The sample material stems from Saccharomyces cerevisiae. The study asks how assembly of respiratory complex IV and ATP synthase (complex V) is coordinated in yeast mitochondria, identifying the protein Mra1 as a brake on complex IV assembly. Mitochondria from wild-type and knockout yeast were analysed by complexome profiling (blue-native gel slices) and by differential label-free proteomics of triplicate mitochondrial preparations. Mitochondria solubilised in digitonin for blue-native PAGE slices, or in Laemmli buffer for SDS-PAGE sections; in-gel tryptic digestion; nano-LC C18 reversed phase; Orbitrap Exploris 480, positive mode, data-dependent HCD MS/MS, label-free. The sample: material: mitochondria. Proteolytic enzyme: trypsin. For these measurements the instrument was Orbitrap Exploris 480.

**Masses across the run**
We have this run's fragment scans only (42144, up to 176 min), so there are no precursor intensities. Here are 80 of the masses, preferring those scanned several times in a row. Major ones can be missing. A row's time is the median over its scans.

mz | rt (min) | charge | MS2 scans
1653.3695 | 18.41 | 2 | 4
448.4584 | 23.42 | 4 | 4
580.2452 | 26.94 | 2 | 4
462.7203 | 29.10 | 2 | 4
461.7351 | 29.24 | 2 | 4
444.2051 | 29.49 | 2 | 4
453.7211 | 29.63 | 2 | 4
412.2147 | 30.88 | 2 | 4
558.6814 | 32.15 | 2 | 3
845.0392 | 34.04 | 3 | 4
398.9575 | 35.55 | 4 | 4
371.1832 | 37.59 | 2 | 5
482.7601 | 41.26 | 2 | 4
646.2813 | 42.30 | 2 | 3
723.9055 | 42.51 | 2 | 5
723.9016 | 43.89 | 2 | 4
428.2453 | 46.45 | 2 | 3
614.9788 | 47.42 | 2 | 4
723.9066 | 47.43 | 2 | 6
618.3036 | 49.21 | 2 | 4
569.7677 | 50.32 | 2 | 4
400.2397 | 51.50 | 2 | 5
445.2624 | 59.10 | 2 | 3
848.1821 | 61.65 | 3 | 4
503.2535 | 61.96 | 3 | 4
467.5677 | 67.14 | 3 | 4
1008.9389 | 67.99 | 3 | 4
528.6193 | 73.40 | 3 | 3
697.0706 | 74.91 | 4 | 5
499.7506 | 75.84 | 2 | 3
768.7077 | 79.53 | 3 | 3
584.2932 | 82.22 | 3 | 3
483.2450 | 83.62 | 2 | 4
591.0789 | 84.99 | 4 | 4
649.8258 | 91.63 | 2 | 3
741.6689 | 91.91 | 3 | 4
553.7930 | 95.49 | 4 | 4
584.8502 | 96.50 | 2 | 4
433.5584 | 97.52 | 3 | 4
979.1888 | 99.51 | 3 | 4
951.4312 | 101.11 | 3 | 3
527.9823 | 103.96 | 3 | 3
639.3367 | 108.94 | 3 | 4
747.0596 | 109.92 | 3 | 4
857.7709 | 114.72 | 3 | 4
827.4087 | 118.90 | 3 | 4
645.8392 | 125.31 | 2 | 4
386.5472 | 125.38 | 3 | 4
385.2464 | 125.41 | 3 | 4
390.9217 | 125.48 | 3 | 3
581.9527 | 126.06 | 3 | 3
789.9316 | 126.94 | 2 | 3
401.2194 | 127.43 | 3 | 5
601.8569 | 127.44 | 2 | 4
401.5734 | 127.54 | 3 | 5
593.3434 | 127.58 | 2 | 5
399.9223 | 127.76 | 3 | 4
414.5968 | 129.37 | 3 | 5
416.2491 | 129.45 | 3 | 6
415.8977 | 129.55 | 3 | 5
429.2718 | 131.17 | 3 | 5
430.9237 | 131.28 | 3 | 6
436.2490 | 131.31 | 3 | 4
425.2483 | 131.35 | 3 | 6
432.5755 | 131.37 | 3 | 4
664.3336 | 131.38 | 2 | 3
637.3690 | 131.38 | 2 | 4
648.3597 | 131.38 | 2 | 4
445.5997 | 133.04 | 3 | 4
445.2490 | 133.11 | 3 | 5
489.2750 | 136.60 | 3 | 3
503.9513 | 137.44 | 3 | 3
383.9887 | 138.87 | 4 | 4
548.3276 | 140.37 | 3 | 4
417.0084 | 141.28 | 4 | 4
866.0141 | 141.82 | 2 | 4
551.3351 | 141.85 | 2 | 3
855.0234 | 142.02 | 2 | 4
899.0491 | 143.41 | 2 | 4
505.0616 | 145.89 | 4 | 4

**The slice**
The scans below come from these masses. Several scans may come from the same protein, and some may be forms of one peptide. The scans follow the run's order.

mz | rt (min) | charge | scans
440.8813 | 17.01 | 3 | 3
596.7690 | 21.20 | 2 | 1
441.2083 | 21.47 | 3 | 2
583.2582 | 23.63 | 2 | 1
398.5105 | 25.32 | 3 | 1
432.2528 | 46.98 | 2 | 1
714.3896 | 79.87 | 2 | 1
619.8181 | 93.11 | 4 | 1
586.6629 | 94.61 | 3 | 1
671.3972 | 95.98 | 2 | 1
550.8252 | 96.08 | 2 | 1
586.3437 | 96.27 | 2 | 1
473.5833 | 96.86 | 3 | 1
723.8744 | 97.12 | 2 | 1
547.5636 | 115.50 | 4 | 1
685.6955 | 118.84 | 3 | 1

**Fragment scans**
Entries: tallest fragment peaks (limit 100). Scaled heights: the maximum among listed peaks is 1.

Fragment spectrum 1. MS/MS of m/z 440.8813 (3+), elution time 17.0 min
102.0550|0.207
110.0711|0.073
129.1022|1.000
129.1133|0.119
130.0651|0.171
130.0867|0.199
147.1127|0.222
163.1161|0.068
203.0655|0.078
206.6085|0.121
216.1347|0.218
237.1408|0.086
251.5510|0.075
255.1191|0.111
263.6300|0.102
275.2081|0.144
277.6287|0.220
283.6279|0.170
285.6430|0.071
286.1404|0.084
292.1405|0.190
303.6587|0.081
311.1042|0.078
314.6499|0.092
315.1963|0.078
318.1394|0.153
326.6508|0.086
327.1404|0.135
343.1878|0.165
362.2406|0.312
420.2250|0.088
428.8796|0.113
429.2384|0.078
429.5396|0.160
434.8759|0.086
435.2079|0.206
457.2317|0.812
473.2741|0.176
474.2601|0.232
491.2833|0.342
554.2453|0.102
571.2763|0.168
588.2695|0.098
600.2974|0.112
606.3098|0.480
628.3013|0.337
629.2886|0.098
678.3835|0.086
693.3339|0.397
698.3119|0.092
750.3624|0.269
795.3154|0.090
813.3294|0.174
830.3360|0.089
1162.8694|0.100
Suggested sequence: RWNNGSDESKK
Match confidence: very high
Other possibilities: none
Protein: ATP synthase subunit alpha, mitochondrial (ATP1, P07251)
Fragment annotation:
ion	m/z
Imm-E	102.0550
y1-H2O	129.1022
a1	129.1133
y1-NH3	130.0867
y1	147.1127
SD internal	203.0655
SK internal	216.1347
y4-H2O 2+	237.1408
y2	275.2081
b4-NH3 2+	277.6287
b4 2+	286.1404
y5 2+	303.6587
b5 2+	314.6499
a2	315.1963
b2	343.1878
y3	362.2406
a3	429.2384
prec-H2O 3+	434.8759
prec-NH3 3+	435.2079
b3	457.2317
y4-H2O	473.2741
y4-NH3	474.2601
y4	491.2833
b4-NH3	554.2453
b4	571.2763
a5	600.2974
y5	606.3098
b5	628.3013
y7	750.3624
b7-NH3	813.3294

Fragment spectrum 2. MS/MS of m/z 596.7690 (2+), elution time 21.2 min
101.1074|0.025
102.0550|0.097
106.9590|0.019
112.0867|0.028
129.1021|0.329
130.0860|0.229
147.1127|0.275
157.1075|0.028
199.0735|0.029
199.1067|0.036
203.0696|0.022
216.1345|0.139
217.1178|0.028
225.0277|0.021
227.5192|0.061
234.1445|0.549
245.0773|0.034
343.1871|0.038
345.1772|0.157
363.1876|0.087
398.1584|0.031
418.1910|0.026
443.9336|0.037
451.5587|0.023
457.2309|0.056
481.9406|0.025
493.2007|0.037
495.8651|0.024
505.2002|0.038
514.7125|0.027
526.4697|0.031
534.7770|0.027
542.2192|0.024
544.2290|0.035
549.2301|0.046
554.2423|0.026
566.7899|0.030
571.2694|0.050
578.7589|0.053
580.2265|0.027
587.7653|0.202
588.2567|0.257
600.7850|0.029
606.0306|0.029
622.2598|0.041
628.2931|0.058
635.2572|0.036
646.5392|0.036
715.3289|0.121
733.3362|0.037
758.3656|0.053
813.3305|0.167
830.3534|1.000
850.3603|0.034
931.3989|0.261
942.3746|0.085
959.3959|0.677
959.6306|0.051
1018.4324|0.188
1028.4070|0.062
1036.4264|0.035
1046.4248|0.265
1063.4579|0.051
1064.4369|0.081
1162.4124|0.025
Against scan 1, this peptide measures about 128.10 Da lighter. Recurring here: scan 1's b2, b3, b4, b5 and y1. Shifted by that mass: scan 1's y3 to 234.1445 (y2 here), y4 to 363.1876 (y3 here), y7 to 622.2598 (y6 here).
Suggested sequence: RWNNGSDESK
Match confidence: very high
Other possibilities: none
Protein: ATP synthase subunit alpha, mitochondrial (ATP1, P07251)
Fragment annotation:
ion	m/z
Imm-K	101.1074
Imm-E	102.0550
Imm-R-NH3	112.0867
y1-H2O	129.1021
y1-NH3	130.0860
y1	147.1127
y2-H2O	216.1345
y2-NH3	217.1178
y2	234.1445
DE internal	245.0773
b2	343.1871
y3-H2O	345.1772
y3	363.1876
b3	457.2309
b9-H2O 2+	514.7125
b4-NH3	554.2423
b4	571.2694
prec-H2O 2+	587.7653
prec-NH3 2+	588.2567
y6	622.2598
b5	628.2931
b6	715.3289
b7-NH3	813.3305
b7	830.3534
y8	850.3603
a8	931.3989
b8-NH3	942.3746
b8	959.3959
y9-H2O	1018.4324
b9-H2O	1028.4070
y9	1036.4264
b9	1046.4248

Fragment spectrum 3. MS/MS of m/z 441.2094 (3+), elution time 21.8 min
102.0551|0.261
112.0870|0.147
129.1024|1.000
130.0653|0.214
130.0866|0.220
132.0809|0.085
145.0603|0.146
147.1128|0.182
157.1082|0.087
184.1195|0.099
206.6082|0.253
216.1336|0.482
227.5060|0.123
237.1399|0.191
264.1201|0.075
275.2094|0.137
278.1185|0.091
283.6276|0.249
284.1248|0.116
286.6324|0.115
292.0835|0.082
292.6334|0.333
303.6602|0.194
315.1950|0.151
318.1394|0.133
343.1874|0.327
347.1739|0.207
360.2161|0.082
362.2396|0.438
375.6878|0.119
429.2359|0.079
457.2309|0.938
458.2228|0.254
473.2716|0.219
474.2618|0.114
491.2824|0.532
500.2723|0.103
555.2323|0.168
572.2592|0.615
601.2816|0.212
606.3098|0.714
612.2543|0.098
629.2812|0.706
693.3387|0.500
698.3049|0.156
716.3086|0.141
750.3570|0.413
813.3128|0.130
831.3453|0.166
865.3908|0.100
Compared with scan 1, this peptide measures about 0.98 Da heavier. Shared peaks include that scan's b3, y1, y2, y3, y4, y5, y5 2+ and y7. Shifted by that mass, divided by the ion's charge: scan 1's b4 to 572.2592, b4 2+ to 286.6324, b5 to 629.2812.
Suggested sequence: RWNN[+0.9840]GSDESKK
Match confidence: very high
Other possibilities: none
Protein: ATP synthase subunit alpha, mitochondrial (ATP1, P07251)
Fragment annotation:
ion	m/z
Imm-E	102.0551
Imm-R-NH3	112.0870
y1-H2O	129.1024
y1-NH3	130.0866
GS internal	145.0603
y1	147.1128
SK internal	216.1336
y4-H2O 2+	237.1399
y2	275.2094
b4-NH3 2+	278.1185
b4 2+	286.6324
y5 2+	303.6602
a2	315.1950
b2	343.1874
y6 2+	347.1739
y3	362.2396
y7 2+	375.6878
a3	429.2359
b3	457.2309
y4-H2O	473.2716
y4-NH3	474.2618
y4	491.2824
b4-NH3	555.2323
b4	572.2592
a5	601.2816
y5	606.3098
b5-NH3	612.2543
b5	629.2812
y6	693.3387
b6-H2O	698.3049
b6	716.3086
y7	750.3570
b7	831.3453
y8	865.3908

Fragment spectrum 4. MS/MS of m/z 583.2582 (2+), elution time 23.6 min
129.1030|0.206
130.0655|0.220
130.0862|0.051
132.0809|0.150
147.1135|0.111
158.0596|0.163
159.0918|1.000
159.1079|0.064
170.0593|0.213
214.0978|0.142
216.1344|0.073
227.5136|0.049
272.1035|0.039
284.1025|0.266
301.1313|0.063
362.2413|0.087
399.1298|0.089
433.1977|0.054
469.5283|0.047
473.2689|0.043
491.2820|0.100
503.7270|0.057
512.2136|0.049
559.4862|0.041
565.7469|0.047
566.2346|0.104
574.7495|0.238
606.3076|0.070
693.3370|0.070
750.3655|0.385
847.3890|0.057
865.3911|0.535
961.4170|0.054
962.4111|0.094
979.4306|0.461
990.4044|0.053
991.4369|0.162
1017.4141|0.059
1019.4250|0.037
Against scan 3, this peptide measures about 156.10 Da lighter. The peaks in common include scan 3's y1, y3, y4, y5, y6, y7 and y8. Moved by the same mass: scan 3's b3 to 301.1313 (b2 here).
Suggested sequence: WNN[+0.9840]GSDESKK
Match confidence: very high
Other possibilities: none
Protein: ATP synthase subunit alpha, mitochondrial (ATP1, P07251)
Fragment annotation:
ion	m/z
y1-H2O	129.1030
y1-NH3	130.0862
y1	147.1135
Imm-W	159.0918
SK internal	216.1344
b2-NH3	284.1025
b2	301.1313
y3	362.2413
b3-NH3	399.1298
y8 2+	433.1977
y4-H2O	473.2689
y4	491.2820
prec-NH3 2+	574.7495
y5	606.3076
y6	693.3370
y7	750.3655
y8-H2O	847.3890
y8	865.3911
y9-H2O	961.4170
y9-NH3	962.4111
y9	979.4306
b9	1019.4250

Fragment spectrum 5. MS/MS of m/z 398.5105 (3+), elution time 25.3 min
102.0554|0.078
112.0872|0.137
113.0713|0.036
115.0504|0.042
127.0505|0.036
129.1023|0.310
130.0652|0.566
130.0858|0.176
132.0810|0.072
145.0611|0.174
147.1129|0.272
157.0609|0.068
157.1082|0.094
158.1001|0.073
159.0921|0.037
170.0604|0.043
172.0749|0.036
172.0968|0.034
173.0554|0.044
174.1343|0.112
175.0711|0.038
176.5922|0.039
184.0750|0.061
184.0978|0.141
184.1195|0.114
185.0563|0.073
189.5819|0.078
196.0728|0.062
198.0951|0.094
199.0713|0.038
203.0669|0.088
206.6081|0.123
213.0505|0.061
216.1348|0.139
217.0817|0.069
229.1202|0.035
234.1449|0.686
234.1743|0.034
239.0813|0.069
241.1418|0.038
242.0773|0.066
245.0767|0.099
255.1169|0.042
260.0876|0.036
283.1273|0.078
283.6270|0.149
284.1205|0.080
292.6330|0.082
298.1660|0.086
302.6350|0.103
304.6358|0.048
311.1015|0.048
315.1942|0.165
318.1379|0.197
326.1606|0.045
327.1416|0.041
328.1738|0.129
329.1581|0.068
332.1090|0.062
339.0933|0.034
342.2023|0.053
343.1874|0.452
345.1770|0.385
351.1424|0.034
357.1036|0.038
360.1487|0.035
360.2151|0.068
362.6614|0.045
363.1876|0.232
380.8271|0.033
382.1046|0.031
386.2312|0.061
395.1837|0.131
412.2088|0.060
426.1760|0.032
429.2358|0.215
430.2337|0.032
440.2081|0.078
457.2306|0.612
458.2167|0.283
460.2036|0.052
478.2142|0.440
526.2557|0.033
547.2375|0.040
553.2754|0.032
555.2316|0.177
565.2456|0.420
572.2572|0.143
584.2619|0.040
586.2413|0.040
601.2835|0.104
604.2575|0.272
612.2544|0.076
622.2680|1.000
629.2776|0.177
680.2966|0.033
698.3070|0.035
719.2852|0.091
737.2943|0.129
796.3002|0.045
Compared with scan 2, this peptide measures about 0.99 Da heavier. Shared peaks include scan 2's b2, b3, y1, y2, y3 and y6. Shifted by that mass: that scan's b4 to 572.2572, b5 to 629.2776.
Suggested sequence: RWNN[+0.9840]GSDESK
Match confidence: very high
Other possibilities: none
Protein: ATP synthase subunit alpha, mitochondrial (ATP1, P07251)
Fragment annotation:
ion	m/z
Imm-E	102.0554
Imm-R-NH3	112.0872
GS-H2O internal	127.0505
y1-H2O	129.1023
y1-NH3	130.0858
GS internal	145.0611
y1	147.1129
Imm-W	159.0921
b2 2+	172.0968
N[+0.9840]G internal	173.0554
SD-CO internal	175.0711
SD-H2O internal	185.0563
ES-H2O internal	199.0713
SD internal	203.0669
y2-H2O	216.1348
ES internal	217.0817
b3 2+	229.1202
y2	234.1449
N[+0.9840]GS-H2O internal	242.0773
DE internal	245.0767
N[+0.9840]GS internal	260.0876
y5 2+	283.1273
y6-H2O 2+	302.6350
a2	315.1942
b2-NH3	326.1606
SDE internal	332.1090
b2	343.1874
y3-H2O	345.1770
y7-H2O 2+	360.1487
y3	363.1876
y8 2+	426.1760
a3	429.2358
b3-NH3	440.2081
b3	457.2306
y4-H2O	460.2036
y4	478.2142
y5-H2O	547.2375
b4-NH3	555.2316
y5	565.2456
b4	572.2572
a5	601.2835
y6-H2O	604.2575
b5-NH3	612.2544
y6	622.2680
b5	629.2776
b6-H2O	698.3070
y7-H2O	719.2852
y7	737.2943

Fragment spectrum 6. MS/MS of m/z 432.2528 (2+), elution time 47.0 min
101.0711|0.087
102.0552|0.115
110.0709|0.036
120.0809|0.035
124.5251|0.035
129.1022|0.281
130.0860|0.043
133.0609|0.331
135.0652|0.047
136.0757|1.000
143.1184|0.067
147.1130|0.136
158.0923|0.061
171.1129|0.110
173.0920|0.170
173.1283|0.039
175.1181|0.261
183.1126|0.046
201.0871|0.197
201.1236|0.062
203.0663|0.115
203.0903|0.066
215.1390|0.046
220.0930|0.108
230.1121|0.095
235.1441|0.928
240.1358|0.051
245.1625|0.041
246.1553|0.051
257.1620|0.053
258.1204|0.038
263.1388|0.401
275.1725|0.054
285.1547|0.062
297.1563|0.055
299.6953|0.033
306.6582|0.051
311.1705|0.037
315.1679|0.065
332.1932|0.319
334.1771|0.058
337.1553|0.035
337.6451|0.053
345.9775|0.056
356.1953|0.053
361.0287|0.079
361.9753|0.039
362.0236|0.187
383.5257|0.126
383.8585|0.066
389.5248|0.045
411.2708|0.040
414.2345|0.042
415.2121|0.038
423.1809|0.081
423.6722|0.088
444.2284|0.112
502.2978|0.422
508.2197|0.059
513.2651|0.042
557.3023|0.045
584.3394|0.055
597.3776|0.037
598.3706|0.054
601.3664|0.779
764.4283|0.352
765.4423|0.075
Suggested sequence: VYVAVGQK
Match confidence: very high
Other possibilities: none
Protein: ATP synthase subunit alpha, mitochondrial (ATP1, P07251)
Fragment annotation:
ion	m/z
Imm-Q	101.0711
y1-H2O	129.1022
y1-NH3	130.0860
Imm-Y	136.0757
VA-CO internal	143.1184
y1	147.1130
VA internal	171.1129
a2	235.1441
y2-H2O	257.1620
b2	263.1388
y2	275.1725
VGQ internal	285.1547
y3-NH3	315.1679
y3	332.1932
YVA internal	334.1771
AVGQ internal	356.1953
y4-NH3	414.2345
y5	502.2978
y6-NH3	584.3394
y6	601.3664
y7	764.4283

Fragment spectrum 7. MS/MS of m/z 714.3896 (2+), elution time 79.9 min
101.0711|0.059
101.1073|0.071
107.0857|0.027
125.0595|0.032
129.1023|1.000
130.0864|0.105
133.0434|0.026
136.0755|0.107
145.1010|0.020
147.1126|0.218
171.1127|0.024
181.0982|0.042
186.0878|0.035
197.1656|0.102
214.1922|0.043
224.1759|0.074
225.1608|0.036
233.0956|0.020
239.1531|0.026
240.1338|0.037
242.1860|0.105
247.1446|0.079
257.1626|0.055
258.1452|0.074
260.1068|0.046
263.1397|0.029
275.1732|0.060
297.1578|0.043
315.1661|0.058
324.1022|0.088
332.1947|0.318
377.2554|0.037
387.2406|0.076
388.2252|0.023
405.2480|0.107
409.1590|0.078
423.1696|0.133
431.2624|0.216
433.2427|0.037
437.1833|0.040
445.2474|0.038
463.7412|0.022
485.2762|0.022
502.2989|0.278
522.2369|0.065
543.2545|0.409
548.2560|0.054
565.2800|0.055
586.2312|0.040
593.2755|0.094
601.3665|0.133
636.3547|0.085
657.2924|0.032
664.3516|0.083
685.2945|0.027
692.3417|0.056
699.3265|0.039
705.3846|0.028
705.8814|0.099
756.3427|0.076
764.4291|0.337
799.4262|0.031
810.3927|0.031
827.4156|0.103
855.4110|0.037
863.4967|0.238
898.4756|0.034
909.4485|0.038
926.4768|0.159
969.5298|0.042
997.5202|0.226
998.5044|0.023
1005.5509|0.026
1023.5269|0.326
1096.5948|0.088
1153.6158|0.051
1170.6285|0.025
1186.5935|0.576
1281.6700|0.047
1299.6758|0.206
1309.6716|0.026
Against scan 6, the neutral mass is about 564.27 Da heavier. Shared peaks include scan 6's y1, y2, y3, y5, y6 and y7. Moved by the same mass: that scan's b2 to 827.4156 (b6 here).
Suggested sequence: KLYC[+57.0215]VYVAVGQK
Match confidence: very high
Other possibilities: none
Protein: ATP synthase subunit alpha, mitochondrial (ATP1, P07251)
Fragment annotation:
ion	m/z
Imm-Q	101.0711
a1	101.1073
y1-H2O	129.1023
y1-NH3	130.0864
Imm-C(cam)	133.0434
Imm-Y	136.0755
y1	147.1126
VA internal	171.1127
GQ internal	186.0878
a2	214.1922
b2-H2O	224.1759
b2-NH3	225.1608
b2	242.1860
y2-H2O	257.1626
y2-NH3	258.1452
C[+57.0215]V internal	260.1068
VY internal	263.1397
y2	275.1732
y3-NH3	315.1661
YC[+57.0215] internal	324.1022
y3	332.1947
a3	377.2554
b3-H2O	387.2406
b3-NH3	388.2252
b3	405.2480
YC[+57.0215]V internal	423.1696
y4	431.2624
VYVA internal	433.2427
LYC[+57.0215] internal	437.1833
b7 2+	463.7412
y5-NH3	485.2762
y5	502.2989
C[+57.0215]VYV internal	522.2369
b4-NH3	548.2560
b4	565.2800
YC[+57.0215]VY internal	586.2312
y6	601.3665
a5	636.3547
b5	664.3516
prec-H2O 2+	705.3846
prec-NH3 2+	705.8814
y7	764.4291
b6-NH3	810.3927
b6	827.4156
y8	863.4967
b7-NH3	909.4485
b7	926.4768
b8	997.5202
y9	1023.5269
b9	1096.5948
b10	1153.6158
y10	1186.5935
b11	1281.6700
y11	1299.6758

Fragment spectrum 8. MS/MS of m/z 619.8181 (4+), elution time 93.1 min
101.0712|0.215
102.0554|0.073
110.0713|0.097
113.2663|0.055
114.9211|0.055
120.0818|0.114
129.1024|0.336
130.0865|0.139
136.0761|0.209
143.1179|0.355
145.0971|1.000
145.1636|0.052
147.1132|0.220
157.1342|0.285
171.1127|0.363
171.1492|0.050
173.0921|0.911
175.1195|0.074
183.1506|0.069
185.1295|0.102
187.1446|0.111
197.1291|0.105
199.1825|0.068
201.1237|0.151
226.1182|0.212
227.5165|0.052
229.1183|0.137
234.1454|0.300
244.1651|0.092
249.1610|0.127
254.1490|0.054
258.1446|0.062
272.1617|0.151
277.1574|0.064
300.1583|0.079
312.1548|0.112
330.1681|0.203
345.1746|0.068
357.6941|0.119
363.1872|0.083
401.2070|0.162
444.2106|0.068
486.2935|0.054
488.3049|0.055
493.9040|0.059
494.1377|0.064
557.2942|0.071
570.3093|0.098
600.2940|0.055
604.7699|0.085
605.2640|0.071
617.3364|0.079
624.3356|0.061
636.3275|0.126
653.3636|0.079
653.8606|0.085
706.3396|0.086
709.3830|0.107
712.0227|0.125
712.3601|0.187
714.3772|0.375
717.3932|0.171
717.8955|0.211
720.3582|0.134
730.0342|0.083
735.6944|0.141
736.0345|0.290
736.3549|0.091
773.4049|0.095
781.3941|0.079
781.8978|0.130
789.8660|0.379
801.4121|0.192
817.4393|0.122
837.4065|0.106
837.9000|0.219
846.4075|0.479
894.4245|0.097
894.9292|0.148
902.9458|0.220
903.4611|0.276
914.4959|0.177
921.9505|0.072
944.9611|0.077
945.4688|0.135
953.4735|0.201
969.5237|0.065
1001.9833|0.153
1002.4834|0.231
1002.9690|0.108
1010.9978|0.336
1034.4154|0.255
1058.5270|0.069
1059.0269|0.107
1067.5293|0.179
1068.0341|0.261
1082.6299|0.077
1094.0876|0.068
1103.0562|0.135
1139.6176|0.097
Against scan 2, the neutral mass is about 1283.72 Da heavier. Shared peaks include that scan's y1, y2 and y3.
Suggested sequence: TAVALDTILNQKRW[+15.9949]NNGSDESK
Match confidence: moderate
Other possibilities: none
Protein: ATP synthase subunit alpha, mitochondrial (ATP1, P07251), if the peptide is right
Fragment annotation:
ion	m/z
Imm-Q	101.0712
Imm-E	102.0554
y1-H2O	129.1024
y1-NH3	130.0865
AV-CO internal	143.1179
a2	145.0971
y1	147.1132
AL-CO internal	157.1342
AV internal	171.1127
b2	173.0921
AL internal	185.1295
LD-CO internal	201.1237
LD internal	229.1183
y2	234.1454
a3	244.1651
b3-H2O	254.1490
b3	272.1617
LDT-H2O internal	312.1548
LDT internal	330.1681
y3-H2O	345.1746
y3	363.1872
y10 2+	604.7699
y18 3+	712.0227
y18 3+ isotope	712.3601
y19 3+	735.6944
y19 3+ isotope	736.0345
y13 2+	789.8660
y14-H2O 2+	837.4065
y14-NH3 2+	837.9000
y14 2+	846.4075
y15-NH3 2+	894.4245
y15-NH3 2+ isotope	894.9292
y15 2+	902.9458
y16-NH3 2+	944.9611
y16-NH3 2+ isotope	945.4688
y16 2+	953.4735
y17-H2O 2+	1001.9833
y17-NH3 2+	1002.4834
y17 2+	1010.9978
y9-H2O	1034.4154
y18-H2O 2+	1058.5270
y18-NH3 2+	1059.0269
y18 2+	1067.5293
y18 2+ isotope	1068.0341
y19 2+	1103.0562

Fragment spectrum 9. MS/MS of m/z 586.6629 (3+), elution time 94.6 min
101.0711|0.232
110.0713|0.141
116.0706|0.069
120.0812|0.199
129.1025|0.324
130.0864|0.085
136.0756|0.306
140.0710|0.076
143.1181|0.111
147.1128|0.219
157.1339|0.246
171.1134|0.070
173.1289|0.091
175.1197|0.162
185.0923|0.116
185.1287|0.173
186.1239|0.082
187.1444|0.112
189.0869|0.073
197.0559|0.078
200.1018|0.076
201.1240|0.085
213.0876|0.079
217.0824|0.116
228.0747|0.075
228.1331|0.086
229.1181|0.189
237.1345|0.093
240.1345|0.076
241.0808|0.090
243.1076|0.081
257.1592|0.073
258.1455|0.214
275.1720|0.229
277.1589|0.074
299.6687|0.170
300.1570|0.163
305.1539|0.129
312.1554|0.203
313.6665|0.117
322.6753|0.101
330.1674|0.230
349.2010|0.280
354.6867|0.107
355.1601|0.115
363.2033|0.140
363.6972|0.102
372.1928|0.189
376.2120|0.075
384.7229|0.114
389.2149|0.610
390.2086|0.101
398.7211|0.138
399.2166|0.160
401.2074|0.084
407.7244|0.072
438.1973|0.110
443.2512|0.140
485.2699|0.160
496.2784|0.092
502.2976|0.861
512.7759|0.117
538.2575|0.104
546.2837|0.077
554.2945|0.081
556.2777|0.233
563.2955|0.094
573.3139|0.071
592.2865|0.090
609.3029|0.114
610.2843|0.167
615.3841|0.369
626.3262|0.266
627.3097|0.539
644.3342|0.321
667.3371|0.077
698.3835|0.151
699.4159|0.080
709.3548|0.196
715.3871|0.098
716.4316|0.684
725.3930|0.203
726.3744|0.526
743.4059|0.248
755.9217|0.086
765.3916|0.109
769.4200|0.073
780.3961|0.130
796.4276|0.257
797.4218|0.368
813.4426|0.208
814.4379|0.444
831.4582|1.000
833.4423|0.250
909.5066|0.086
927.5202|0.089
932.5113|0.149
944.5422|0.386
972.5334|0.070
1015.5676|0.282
Suggested sequence: QTGK[+57.0215]TAVALDTILNQK
Match confidence: moderate
Other possibilities: none
Protein: ATP synthase subunit alpha, mitochondrial (ATP1, P07251), if the peptide is right
Fragment annotation:
ion	m/z
a1	101.0711
y1-H2O	129.1025
y1-NH3	130.0864
AV-CO internal	143.1181
y1	147.1128
AL-CO internal	157.1339
AV internal	171.1134
AL internal	185.1287
DT-CO internal	189.0869
LD-CO internal	201.1240
b2-NH3	213.0876
DT internal	217.0824
LN internal	228.1331
LD internal	229.1181
NQ internal	243.1076
y2-H2O	257.1592
y2-NH3	258.1455
y2	275.1720
ALD internal	300.1570
LDT-H2O internal	312.1554
b6-H2O 2+	313.6665
b6 2+	322.6753
LDT internal	330.1674
b7-H2O 2+	363.2033
b7-NH3 2+	363.6972
y3	389.2149
b8-H2O 2+	398.7211
b8 2+	407.7244
LDTI internal	443.2512
y4-NH3	485.2699
y4	502.2976
b10-H2O 2+	512.7759
b5-NH3	556.2777
b11-H2O 2+	563.2955
y5	615.3841
b6-H2O	626.3262
b6-NH3	627.3097
b6	644.3342
y6	716.4316
b7-H2O	725.3930
b7-NH3	726.3744
b7	743.4059
b8-H2O	796.4276
b8-NH3	797.4218
y7-H2O	813.4426
b8	814.4379
y7	831.4582
b9	927.5202
y8	944.5422

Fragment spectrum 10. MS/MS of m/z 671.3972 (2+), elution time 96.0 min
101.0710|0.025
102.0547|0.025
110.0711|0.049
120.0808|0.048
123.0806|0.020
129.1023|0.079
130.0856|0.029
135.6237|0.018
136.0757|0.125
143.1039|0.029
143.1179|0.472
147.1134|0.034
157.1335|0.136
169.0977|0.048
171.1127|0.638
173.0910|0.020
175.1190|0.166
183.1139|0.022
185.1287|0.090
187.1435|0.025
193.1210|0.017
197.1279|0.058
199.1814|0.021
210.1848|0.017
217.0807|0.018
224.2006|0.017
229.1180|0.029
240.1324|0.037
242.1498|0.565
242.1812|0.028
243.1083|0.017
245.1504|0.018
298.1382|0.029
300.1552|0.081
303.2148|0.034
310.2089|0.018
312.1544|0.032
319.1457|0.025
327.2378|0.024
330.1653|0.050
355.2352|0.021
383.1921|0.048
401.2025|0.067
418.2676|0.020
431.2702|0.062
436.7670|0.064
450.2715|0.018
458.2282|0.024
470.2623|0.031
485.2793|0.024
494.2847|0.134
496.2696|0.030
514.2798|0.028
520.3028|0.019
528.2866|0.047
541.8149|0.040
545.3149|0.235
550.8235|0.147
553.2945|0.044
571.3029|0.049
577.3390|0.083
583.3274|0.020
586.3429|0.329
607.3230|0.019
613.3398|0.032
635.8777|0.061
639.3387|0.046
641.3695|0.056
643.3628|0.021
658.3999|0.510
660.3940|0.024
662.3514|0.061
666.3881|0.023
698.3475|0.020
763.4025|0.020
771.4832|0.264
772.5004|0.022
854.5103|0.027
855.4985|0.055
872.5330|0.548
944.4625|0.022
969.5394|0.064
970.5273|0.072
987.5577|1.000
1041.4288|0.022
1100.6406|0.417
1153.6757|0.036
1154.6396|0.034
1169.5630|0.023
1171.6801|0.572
Suggested sequence: AVALDTILNQKR
Match confidence: very high
Other possibilities: none
Protein: ATP synthase subunit alpha, mitochondrial (ATP1, P07251)
Fragment annotation:
ion	m/z
Imm-Q	101.0710
a2	143.1179
AL-CO internal	157.1335
b2	171.1127
y1	175.1190
AL internal	185.1287
DT internal	217.0807
LD internal	229.1180
b3	242.1498
NQ internal	243.1083
ALD internal	300.1552
y2	303.2148
LDT-H2O internal	312.1544
a4	327.2378
LDT internal	330.1653
b4	355.2352
ALDT internal	401.2025
y3	431.2702
y7 2+	436.7670
b5	470.2623
y8-H2O 2+	485.2793
y8 2+	494.2847
y4-NH3	528.2866
y9-H2O 2+	541.8149
y4	545.3149
y9 2+	550.8235
b6-H2O	553.2945
b6	571.3029
y10-H2O 2+	577.3390
y10 2+	586.3429
y11 2+	635.8777
y5-NH3	641.3695
y5	658.3999
b7-H2O	666.3881
y6	771.4832
y7-NH3	855.4985
y7	872.5330
y8-H2O	969.5394
y8-NH3	970.5273
y8	987.5577
y9	1100.6406
y10-H2O	1153.6757
y10	1171.6801

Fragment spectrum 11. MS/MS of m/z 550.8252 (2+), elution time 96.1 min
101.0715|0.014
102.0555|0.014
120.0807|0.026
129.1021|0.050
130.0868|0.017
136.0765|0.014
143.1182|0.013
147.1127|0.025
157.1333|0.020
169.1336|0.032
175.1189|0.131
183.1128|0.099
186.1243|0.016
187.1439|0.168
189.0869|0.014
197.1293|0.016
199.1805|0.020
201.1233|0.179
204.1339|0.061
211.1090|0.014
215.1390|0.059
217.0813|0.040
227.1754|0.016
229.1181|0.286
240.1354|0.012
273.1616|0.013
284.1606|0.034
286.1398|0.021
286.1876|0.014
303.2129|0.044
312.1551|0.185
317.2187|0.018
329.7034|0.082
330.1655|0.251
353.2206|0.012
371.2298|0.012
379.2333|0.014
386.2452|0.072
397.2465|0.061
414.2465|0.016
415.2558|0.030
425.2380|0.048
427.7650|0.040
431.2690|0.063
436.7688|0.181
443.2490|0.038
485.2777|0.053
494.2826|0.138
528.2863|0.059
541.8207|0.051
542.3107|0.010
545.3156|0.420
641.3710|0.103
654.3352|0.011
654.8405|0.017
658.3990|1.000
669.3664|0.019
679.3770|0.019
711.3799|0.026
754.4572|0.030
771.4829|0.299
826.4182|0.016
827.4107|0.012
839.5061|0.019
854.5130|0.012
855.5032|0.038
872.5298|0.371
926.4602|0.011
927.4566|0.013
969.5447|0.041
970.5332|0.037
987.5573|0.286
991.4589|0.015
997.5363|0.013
Against scan 10, the neutral mass is about 241.14 Da lighter. Recurring here: that scan's y3, y4, y5, y6, y7, y7 2+, y8 and y8 2+. Moved by the same mass: scan 10's b5 to 229.1181 (b2 here), b6 to 330.1655 (b3 here).
Suggested sequence: LDTILNQKR
Match confidence: very high
Other possibilities: none
Protein: ATP synthase subunit alpha, mitochondrial (ATP1, P07251)
Fragment annotation:
ion	m/z
Imm-Q	101.0715
y1	175.1189
TI-CO internal	187.1439
DT-CO internal	189.0869
TI-H2O internal	197.1293
IL-CO internal	199.1805
a2	201.1233
b2-H2O	211.1090
TI internal	215.1390
DT internal	217.0813
IL internal	227.1754
b2	229.1181
y4 2+	273.1616
y2-NH3	286.1876
y2	303.2129
b3-H2O	312.1551
y5 2+	329.7034
b3	330.1655
y6 2+	386.2452
y3-NH3	414.2465
a4	415.2558
b4-H2O	425.2380
y7-H2O 2+	427.7650
y3	431.2690
y7 2+	436.7688
b4	443.2490
y8-H2O 2+	485.2777
y8 2+	494.2826
y4-NH3	528.2863
prec-H2O 2+	541.8207
prec-NH3 2+	542.3107
y4	545.3156
y5-NH3	641.3710
y5	658.3990
y6-NH3	754.4572
y6	771.4829
y7-H2O	854.5130
y7-NH3	855.5032
y7	872.5298
y8-H2O	969.5447
y8-NH3	970.5332
y8	987.5573

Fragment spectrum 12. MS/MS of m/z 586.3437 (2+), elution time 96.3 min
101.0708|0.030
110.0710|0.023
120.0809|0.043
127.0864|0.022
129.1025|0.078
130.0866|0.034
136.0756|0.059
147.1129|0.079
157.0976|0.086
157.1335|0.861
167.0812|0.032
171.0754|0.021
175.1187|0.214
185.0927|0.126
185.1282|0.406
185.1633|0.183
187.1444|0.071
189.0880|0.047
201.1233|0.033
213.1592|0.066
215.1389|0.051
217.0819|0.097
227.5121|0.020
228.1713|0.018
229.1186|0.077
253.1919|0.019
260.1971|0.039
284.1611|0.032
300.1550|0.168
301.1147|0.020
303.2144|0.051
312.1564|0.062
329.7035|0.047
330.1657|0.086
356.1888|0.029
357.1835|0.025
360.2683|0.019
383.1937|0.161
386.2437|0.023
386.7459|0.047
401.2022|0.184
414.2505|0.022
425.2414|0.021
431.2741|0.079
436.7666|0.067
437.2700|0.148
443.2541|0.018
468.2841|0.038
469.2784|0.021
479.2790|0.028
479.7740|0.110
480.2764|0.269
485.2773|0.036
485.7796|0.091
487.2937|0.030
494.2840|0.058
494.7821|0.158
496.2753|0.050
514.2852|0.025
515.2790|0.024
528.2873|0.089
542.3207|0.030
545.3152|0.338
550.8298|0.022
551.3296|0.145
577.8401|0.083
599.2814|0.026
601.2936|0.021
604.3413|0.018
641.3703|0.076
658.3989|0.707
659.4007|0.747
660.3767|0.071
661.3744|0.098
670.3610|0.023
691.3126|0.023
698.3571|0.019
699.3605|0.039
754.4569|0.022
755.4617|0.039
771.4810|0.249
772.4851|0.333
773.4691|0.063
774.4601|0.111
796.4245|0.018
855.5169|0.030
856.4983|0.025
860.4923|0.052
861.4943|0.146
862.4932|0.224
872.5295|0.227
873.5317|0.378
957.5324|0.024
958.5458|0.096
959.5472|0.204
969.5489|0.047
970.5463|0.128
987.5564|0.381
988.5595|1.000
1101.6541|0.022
Compared with scan 11, the neutral mass is about 71.04 Da heavier. The peaks in common include that scan's y5, y5 2+, y6, y6 2+, y7, y7 2+, y8 and y8 2+. Shifted by that mass: scan 11's b2 to 300.1550 (b3 here), b3 to 401.2022 (b4 here), b4 to 514.2852 (b5 here).
Suggested sequence: ALDTILNQKR
Match confidence: very high
Other possibilities: none
Protein: ATP synthase subunit alpha, mitochondrial (ATP1, P07251)
Fragment annotation:
ion	m/z
Imm-Q	101.0708
a2	157.1335
y1	175.1187
b2	185.1282
TI-CO internal	187.1444
DT-CO internal	189.0880
LD-CO internal	201.1233
TI internal	215.1389
DT internal	217.0819
LD internal	229.1186
b3	300.1550
y2	303.2144
LDT-H2O internal	312.1564
y5 2+	329.7035
LDT internal	330.1657
b4-H2O	383.1937
y6 2+	386.2437
b4	401.2022
y3-NH3	414.2505
y3	431.2741
y7 2+	436.7666
ILNQ internal	469.2784
y8-H2O 2+	485.2773
y8 2+	494.2840
b5-H2O	496.2753
b5	514.2852
y4-NH3	528.2873
y4	545.3152
y9 2+	550.8298
y5-NH3	641.3703
y5	658.3989
y6-NH3	754.4569
y6	771.4810
y7	872.5295
y8-H2O	969.5489
y8	987.5564

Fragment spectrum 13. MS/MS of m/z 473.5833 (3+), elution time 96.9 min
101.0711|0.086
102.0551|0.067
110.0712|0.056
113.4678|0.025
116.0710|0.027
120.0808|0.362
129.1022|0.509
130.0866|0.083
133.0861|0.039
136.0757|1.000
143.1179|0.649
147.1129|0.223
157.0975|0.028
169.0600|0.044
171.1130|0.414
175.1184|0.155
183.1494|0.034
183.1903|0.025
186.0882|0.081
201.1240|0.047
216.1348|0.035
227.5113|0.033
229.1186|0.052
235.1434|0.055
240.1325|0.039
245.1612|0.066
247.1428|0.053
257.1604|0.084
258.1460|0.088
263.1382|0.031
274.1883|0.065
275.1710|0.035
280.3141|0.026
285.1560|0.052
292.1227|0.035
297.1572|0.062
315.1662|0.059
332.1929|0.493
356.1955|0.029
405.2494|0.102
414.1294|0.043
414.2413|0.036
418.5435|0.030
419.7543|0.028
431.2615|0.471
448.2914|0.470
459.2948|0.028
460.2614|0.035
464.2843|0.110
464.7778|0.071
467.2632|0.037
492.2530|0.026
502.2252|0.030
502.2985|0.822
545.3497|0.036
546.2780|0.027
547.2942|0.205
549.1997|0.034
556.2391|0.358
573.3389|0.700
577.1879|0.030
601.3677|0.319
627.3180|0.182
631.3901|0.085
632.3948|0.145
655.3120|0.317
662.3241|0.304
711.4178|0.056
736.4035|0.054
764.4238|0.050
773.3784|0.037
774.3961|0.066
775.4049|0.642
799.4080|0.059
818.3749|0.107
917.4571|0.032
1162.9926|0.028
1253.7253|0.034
Against scan 7, the neutral mass is about 9.04 Da lighter. The peaks in common include that scan's b3, y1, y2, y3, y4, y5, y6 and y7. Shifted by that mass: that scan's b4 to 556.2391, b5 to 655.3120, b6 to 818.3749.
Suggested sequence: KLYC[+47.9847]VYVAVGQK
Match confidence: high
Other possibilities: none
Protein: ATP synthase subunit alpha, mitochondrial (ATP1, P07251)
Fragment annotation:
ion	m/z
Imm-Q	101.0711
y1-H2O	129.1022
y1-NH3	130.0866
Imm-Y	136.0757
y1	147.1129
y4 2+	216.1348
y2-H2O	257.1604
y2-NH3	258.1460
y2	275.1710
VGQ internal	285.1560
y3-NH3	315.1662
y3	332.1929
AVGQ internal	356.1955
b3	405.2494
y4	431.2615
y5	502.2985
b4	556.2391
y6	601.3677
a5	627.3180
b5	655.3120
y7	764.4238
b6	818.3749

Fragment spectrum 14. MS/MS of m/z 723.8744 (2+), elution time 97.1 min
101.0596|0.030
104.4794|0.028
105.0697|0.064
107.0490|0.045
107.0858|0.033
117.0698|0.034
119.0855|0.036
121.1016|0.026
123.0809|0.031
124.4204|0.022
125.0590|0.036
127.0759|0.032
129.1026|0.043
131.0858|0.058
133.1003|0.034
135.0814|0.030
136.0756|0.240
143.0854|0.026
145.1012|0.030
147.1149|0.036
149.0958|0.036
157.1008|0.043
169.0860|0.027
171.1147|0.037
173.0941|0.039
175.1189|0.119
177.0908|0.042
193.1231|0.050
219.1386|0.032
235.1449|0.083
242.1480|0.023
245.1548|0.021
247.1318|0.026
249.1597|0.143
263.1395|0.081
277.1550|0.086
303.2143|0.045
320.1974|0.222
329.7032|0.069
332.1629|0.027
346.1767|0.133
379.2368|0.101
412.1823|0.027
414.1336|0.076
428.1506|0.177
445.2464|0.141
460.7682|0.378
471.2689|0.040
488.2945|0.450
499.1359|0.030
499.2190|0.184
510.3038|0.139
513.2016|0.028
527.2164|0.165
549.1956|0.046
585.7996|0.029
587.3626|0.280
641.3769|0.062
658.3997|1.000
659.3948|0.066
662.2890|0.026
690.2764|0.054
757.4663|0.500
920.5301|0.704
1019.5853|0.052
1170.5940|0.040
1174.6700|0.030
Suggested sequence: LYC[+47.9847]VYVAVGQKR
Match confidence: high
Other possibilities: none
Protein: ATP synthase subunit alpha, mitochondrial (ATP1, P07251)
Fragment annotation:
ion	m/z
Imm-Y	136.0756
VA internal	171.1147
y1	175.1189
VY-CO internal	235.1449
a2	249.1597
VY internal	263.1395
b2	277.1550
y2	303.2143
y6 2+	329.7032
y7 2+	379.2368
YC[+47.9847]V internal	414.1336
b3	428.1506
y8 2+	460.7682
y4-NH3	471.2689
y4	488.2945
a4	499.2190
y9 2+	510.3038
C[+47.9847]VYV internal	513.2016
b4	527.2164
y10 2+	585.7996
y5	587.3626
y6-NH3	641.3769
y6	658.3997
a5	662.2890
b5	690.2764
y7	757.4663
y8	920.5301
y10	1170.5940

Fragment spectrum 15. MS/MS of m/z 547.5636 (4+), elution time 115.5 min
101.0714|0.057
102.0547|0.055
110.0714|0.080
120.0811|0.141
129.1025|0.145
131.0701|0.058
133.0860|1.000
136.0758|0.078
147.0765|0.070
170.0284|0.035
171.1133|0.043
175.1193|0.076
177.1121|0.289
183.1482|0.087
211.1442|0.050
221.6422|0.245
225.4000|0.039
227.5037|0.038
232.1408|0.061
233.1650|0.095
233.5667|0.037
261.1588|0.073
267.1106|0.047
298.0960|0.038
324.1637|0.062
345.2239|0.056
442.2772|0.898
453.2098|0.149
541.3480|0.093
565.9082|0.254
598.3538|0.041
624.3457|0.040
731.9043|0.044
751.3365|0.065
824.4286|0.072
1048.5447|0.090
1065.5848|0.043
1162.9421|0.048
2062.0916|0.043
Suggested sequence: SVHEPVQTGLKAVDALVPIGR selected as M+1
Match confidence: high
Other possibilities: none
Protein: ATP synthase subunit alpha, mitochondrial (ATP1, P07251)
Fragment annotation:
ion	m/z
Imm-Q	101.0714
Imm-E	102.0547
Imm-H	110.0714
y1	175.1193
y4 2+	221.6422
y2	232.1408
b3	324.1637
y3	345.2239
y4	442.2772
b4	453.2098
y5	541.3480
b12 2+	624.3457
b10	1048.5447

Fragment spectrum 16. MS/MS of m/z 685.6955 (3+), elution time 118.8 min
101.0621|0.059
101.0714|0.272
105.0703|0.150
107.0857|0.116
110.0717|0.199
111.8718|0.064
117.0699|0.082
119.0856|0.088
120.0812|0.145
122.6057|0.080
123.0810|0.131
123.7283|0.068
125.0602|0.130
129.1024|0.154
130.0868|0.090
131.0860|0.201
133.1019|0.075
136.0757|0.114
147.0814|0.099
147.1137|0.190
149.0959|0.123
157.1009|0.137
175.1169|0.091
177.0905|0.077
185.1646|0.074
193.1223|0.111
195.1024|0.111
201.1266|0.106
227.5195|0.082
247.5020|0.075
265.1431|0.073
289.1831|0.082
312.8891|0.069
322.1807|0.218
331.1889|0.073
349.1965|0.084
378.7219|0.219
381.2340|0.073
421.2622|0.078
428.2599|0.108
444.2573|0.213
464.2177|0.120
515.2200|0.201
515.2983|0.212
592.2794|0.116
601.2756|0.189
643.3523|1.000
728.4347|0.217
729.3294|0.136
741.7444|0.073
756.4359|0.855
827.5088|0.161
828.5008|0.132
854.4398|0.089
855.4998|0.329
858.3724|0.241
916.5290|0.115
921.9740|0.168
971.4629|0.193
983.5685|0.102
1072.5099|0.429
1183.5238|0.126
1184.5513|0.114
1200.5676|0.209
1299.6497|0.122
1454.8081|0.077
Suggested sequence: RSTVAQLVQTLEQHDAMK
Match confidence: very high
Other possibilities: none
Protein: ATP synthase subunit alpha, mitochondrial (ATP1, P07251)
Fragment annotation:
ion	m/z
Imm-Q	101.0714
Imm-H	110.0717
y1-H2O	129.1024
y1-NH3	130.0868
y1	147.1137
b6 2+	322.1807
y3	349.1965
b7 2+	378.7219
b8 2+	428.2599
b4	444.2573
y4	464.2177
b5	515.2983
y10-NH3 2+	592.2794
y5	601.2756
b6	643.3523
y6	729.3294
b7	756.4359
a8	827.5088
b8	855.4998
y7	858.3724
y8	971.4629
b9	983.5685
y9	1072.5099
y10-NH3	1183.5238
y10	1200.5676
y11	1299.6497
b13	1454.8081

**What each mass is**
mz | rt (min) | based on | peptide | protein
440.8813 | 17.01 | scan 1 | RWNNGSDESKK | ATP1
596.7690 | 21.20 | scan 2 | RWNNGSDESK | ATP1
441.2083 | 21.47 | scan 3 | RWNN[+0.9840]GSDESKK | ATP1
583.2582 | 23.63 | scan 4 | WNN[+0.9840]GSDESKK | ATP1
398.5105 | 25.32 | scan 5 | RWNN[+0.9840]GSDESK | ATP1
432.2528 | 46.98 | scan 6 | VYVAVGQK | ATP1
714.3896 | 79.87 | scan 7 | KLYC[+57.0215]VYVAVGQK | ATP1
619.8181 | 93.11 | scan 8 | TAVALDTILNQKRW[+15.9949]NNGSDESK (uncertain) | ATP1, if the peptide is right
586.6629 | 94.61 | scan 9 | QTGK[+57.0215]TAVALDTILNQK (uncertain) | ATP1, if the peptide is right
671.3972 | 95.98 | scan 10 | AVALDTILNQKR | ATP1
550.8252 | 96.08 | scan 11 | LDTILNQKR | ATP1
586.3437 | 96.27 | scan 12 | ALDTILNQKR | ATP1
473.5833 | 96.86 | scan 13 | KLYC[+47.9847]VYVAVGQK | ATP1
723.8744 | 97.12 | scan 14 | LYC[+47.9847]VYVAVGQKR | ATP1
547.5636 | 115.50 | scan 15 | SVHEPVQTGLKAVDALVPIGR selected as M+1 | ATP1
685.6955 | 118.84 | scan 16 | RSTVAQLVQTLEQHDAMK | ATP1

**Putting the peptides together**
- Scans 1, 2, 3, 4, 5, 6, 7, 10, 11, 12, 13, 14, 15 and 16: 11 peptides of ATP synthase subunit alpha, mitochondrial (ATP1, P07251). These scans cover residues 178-198 and 214-264 of its 545 residues. Scans 8 and 9 may belong here too.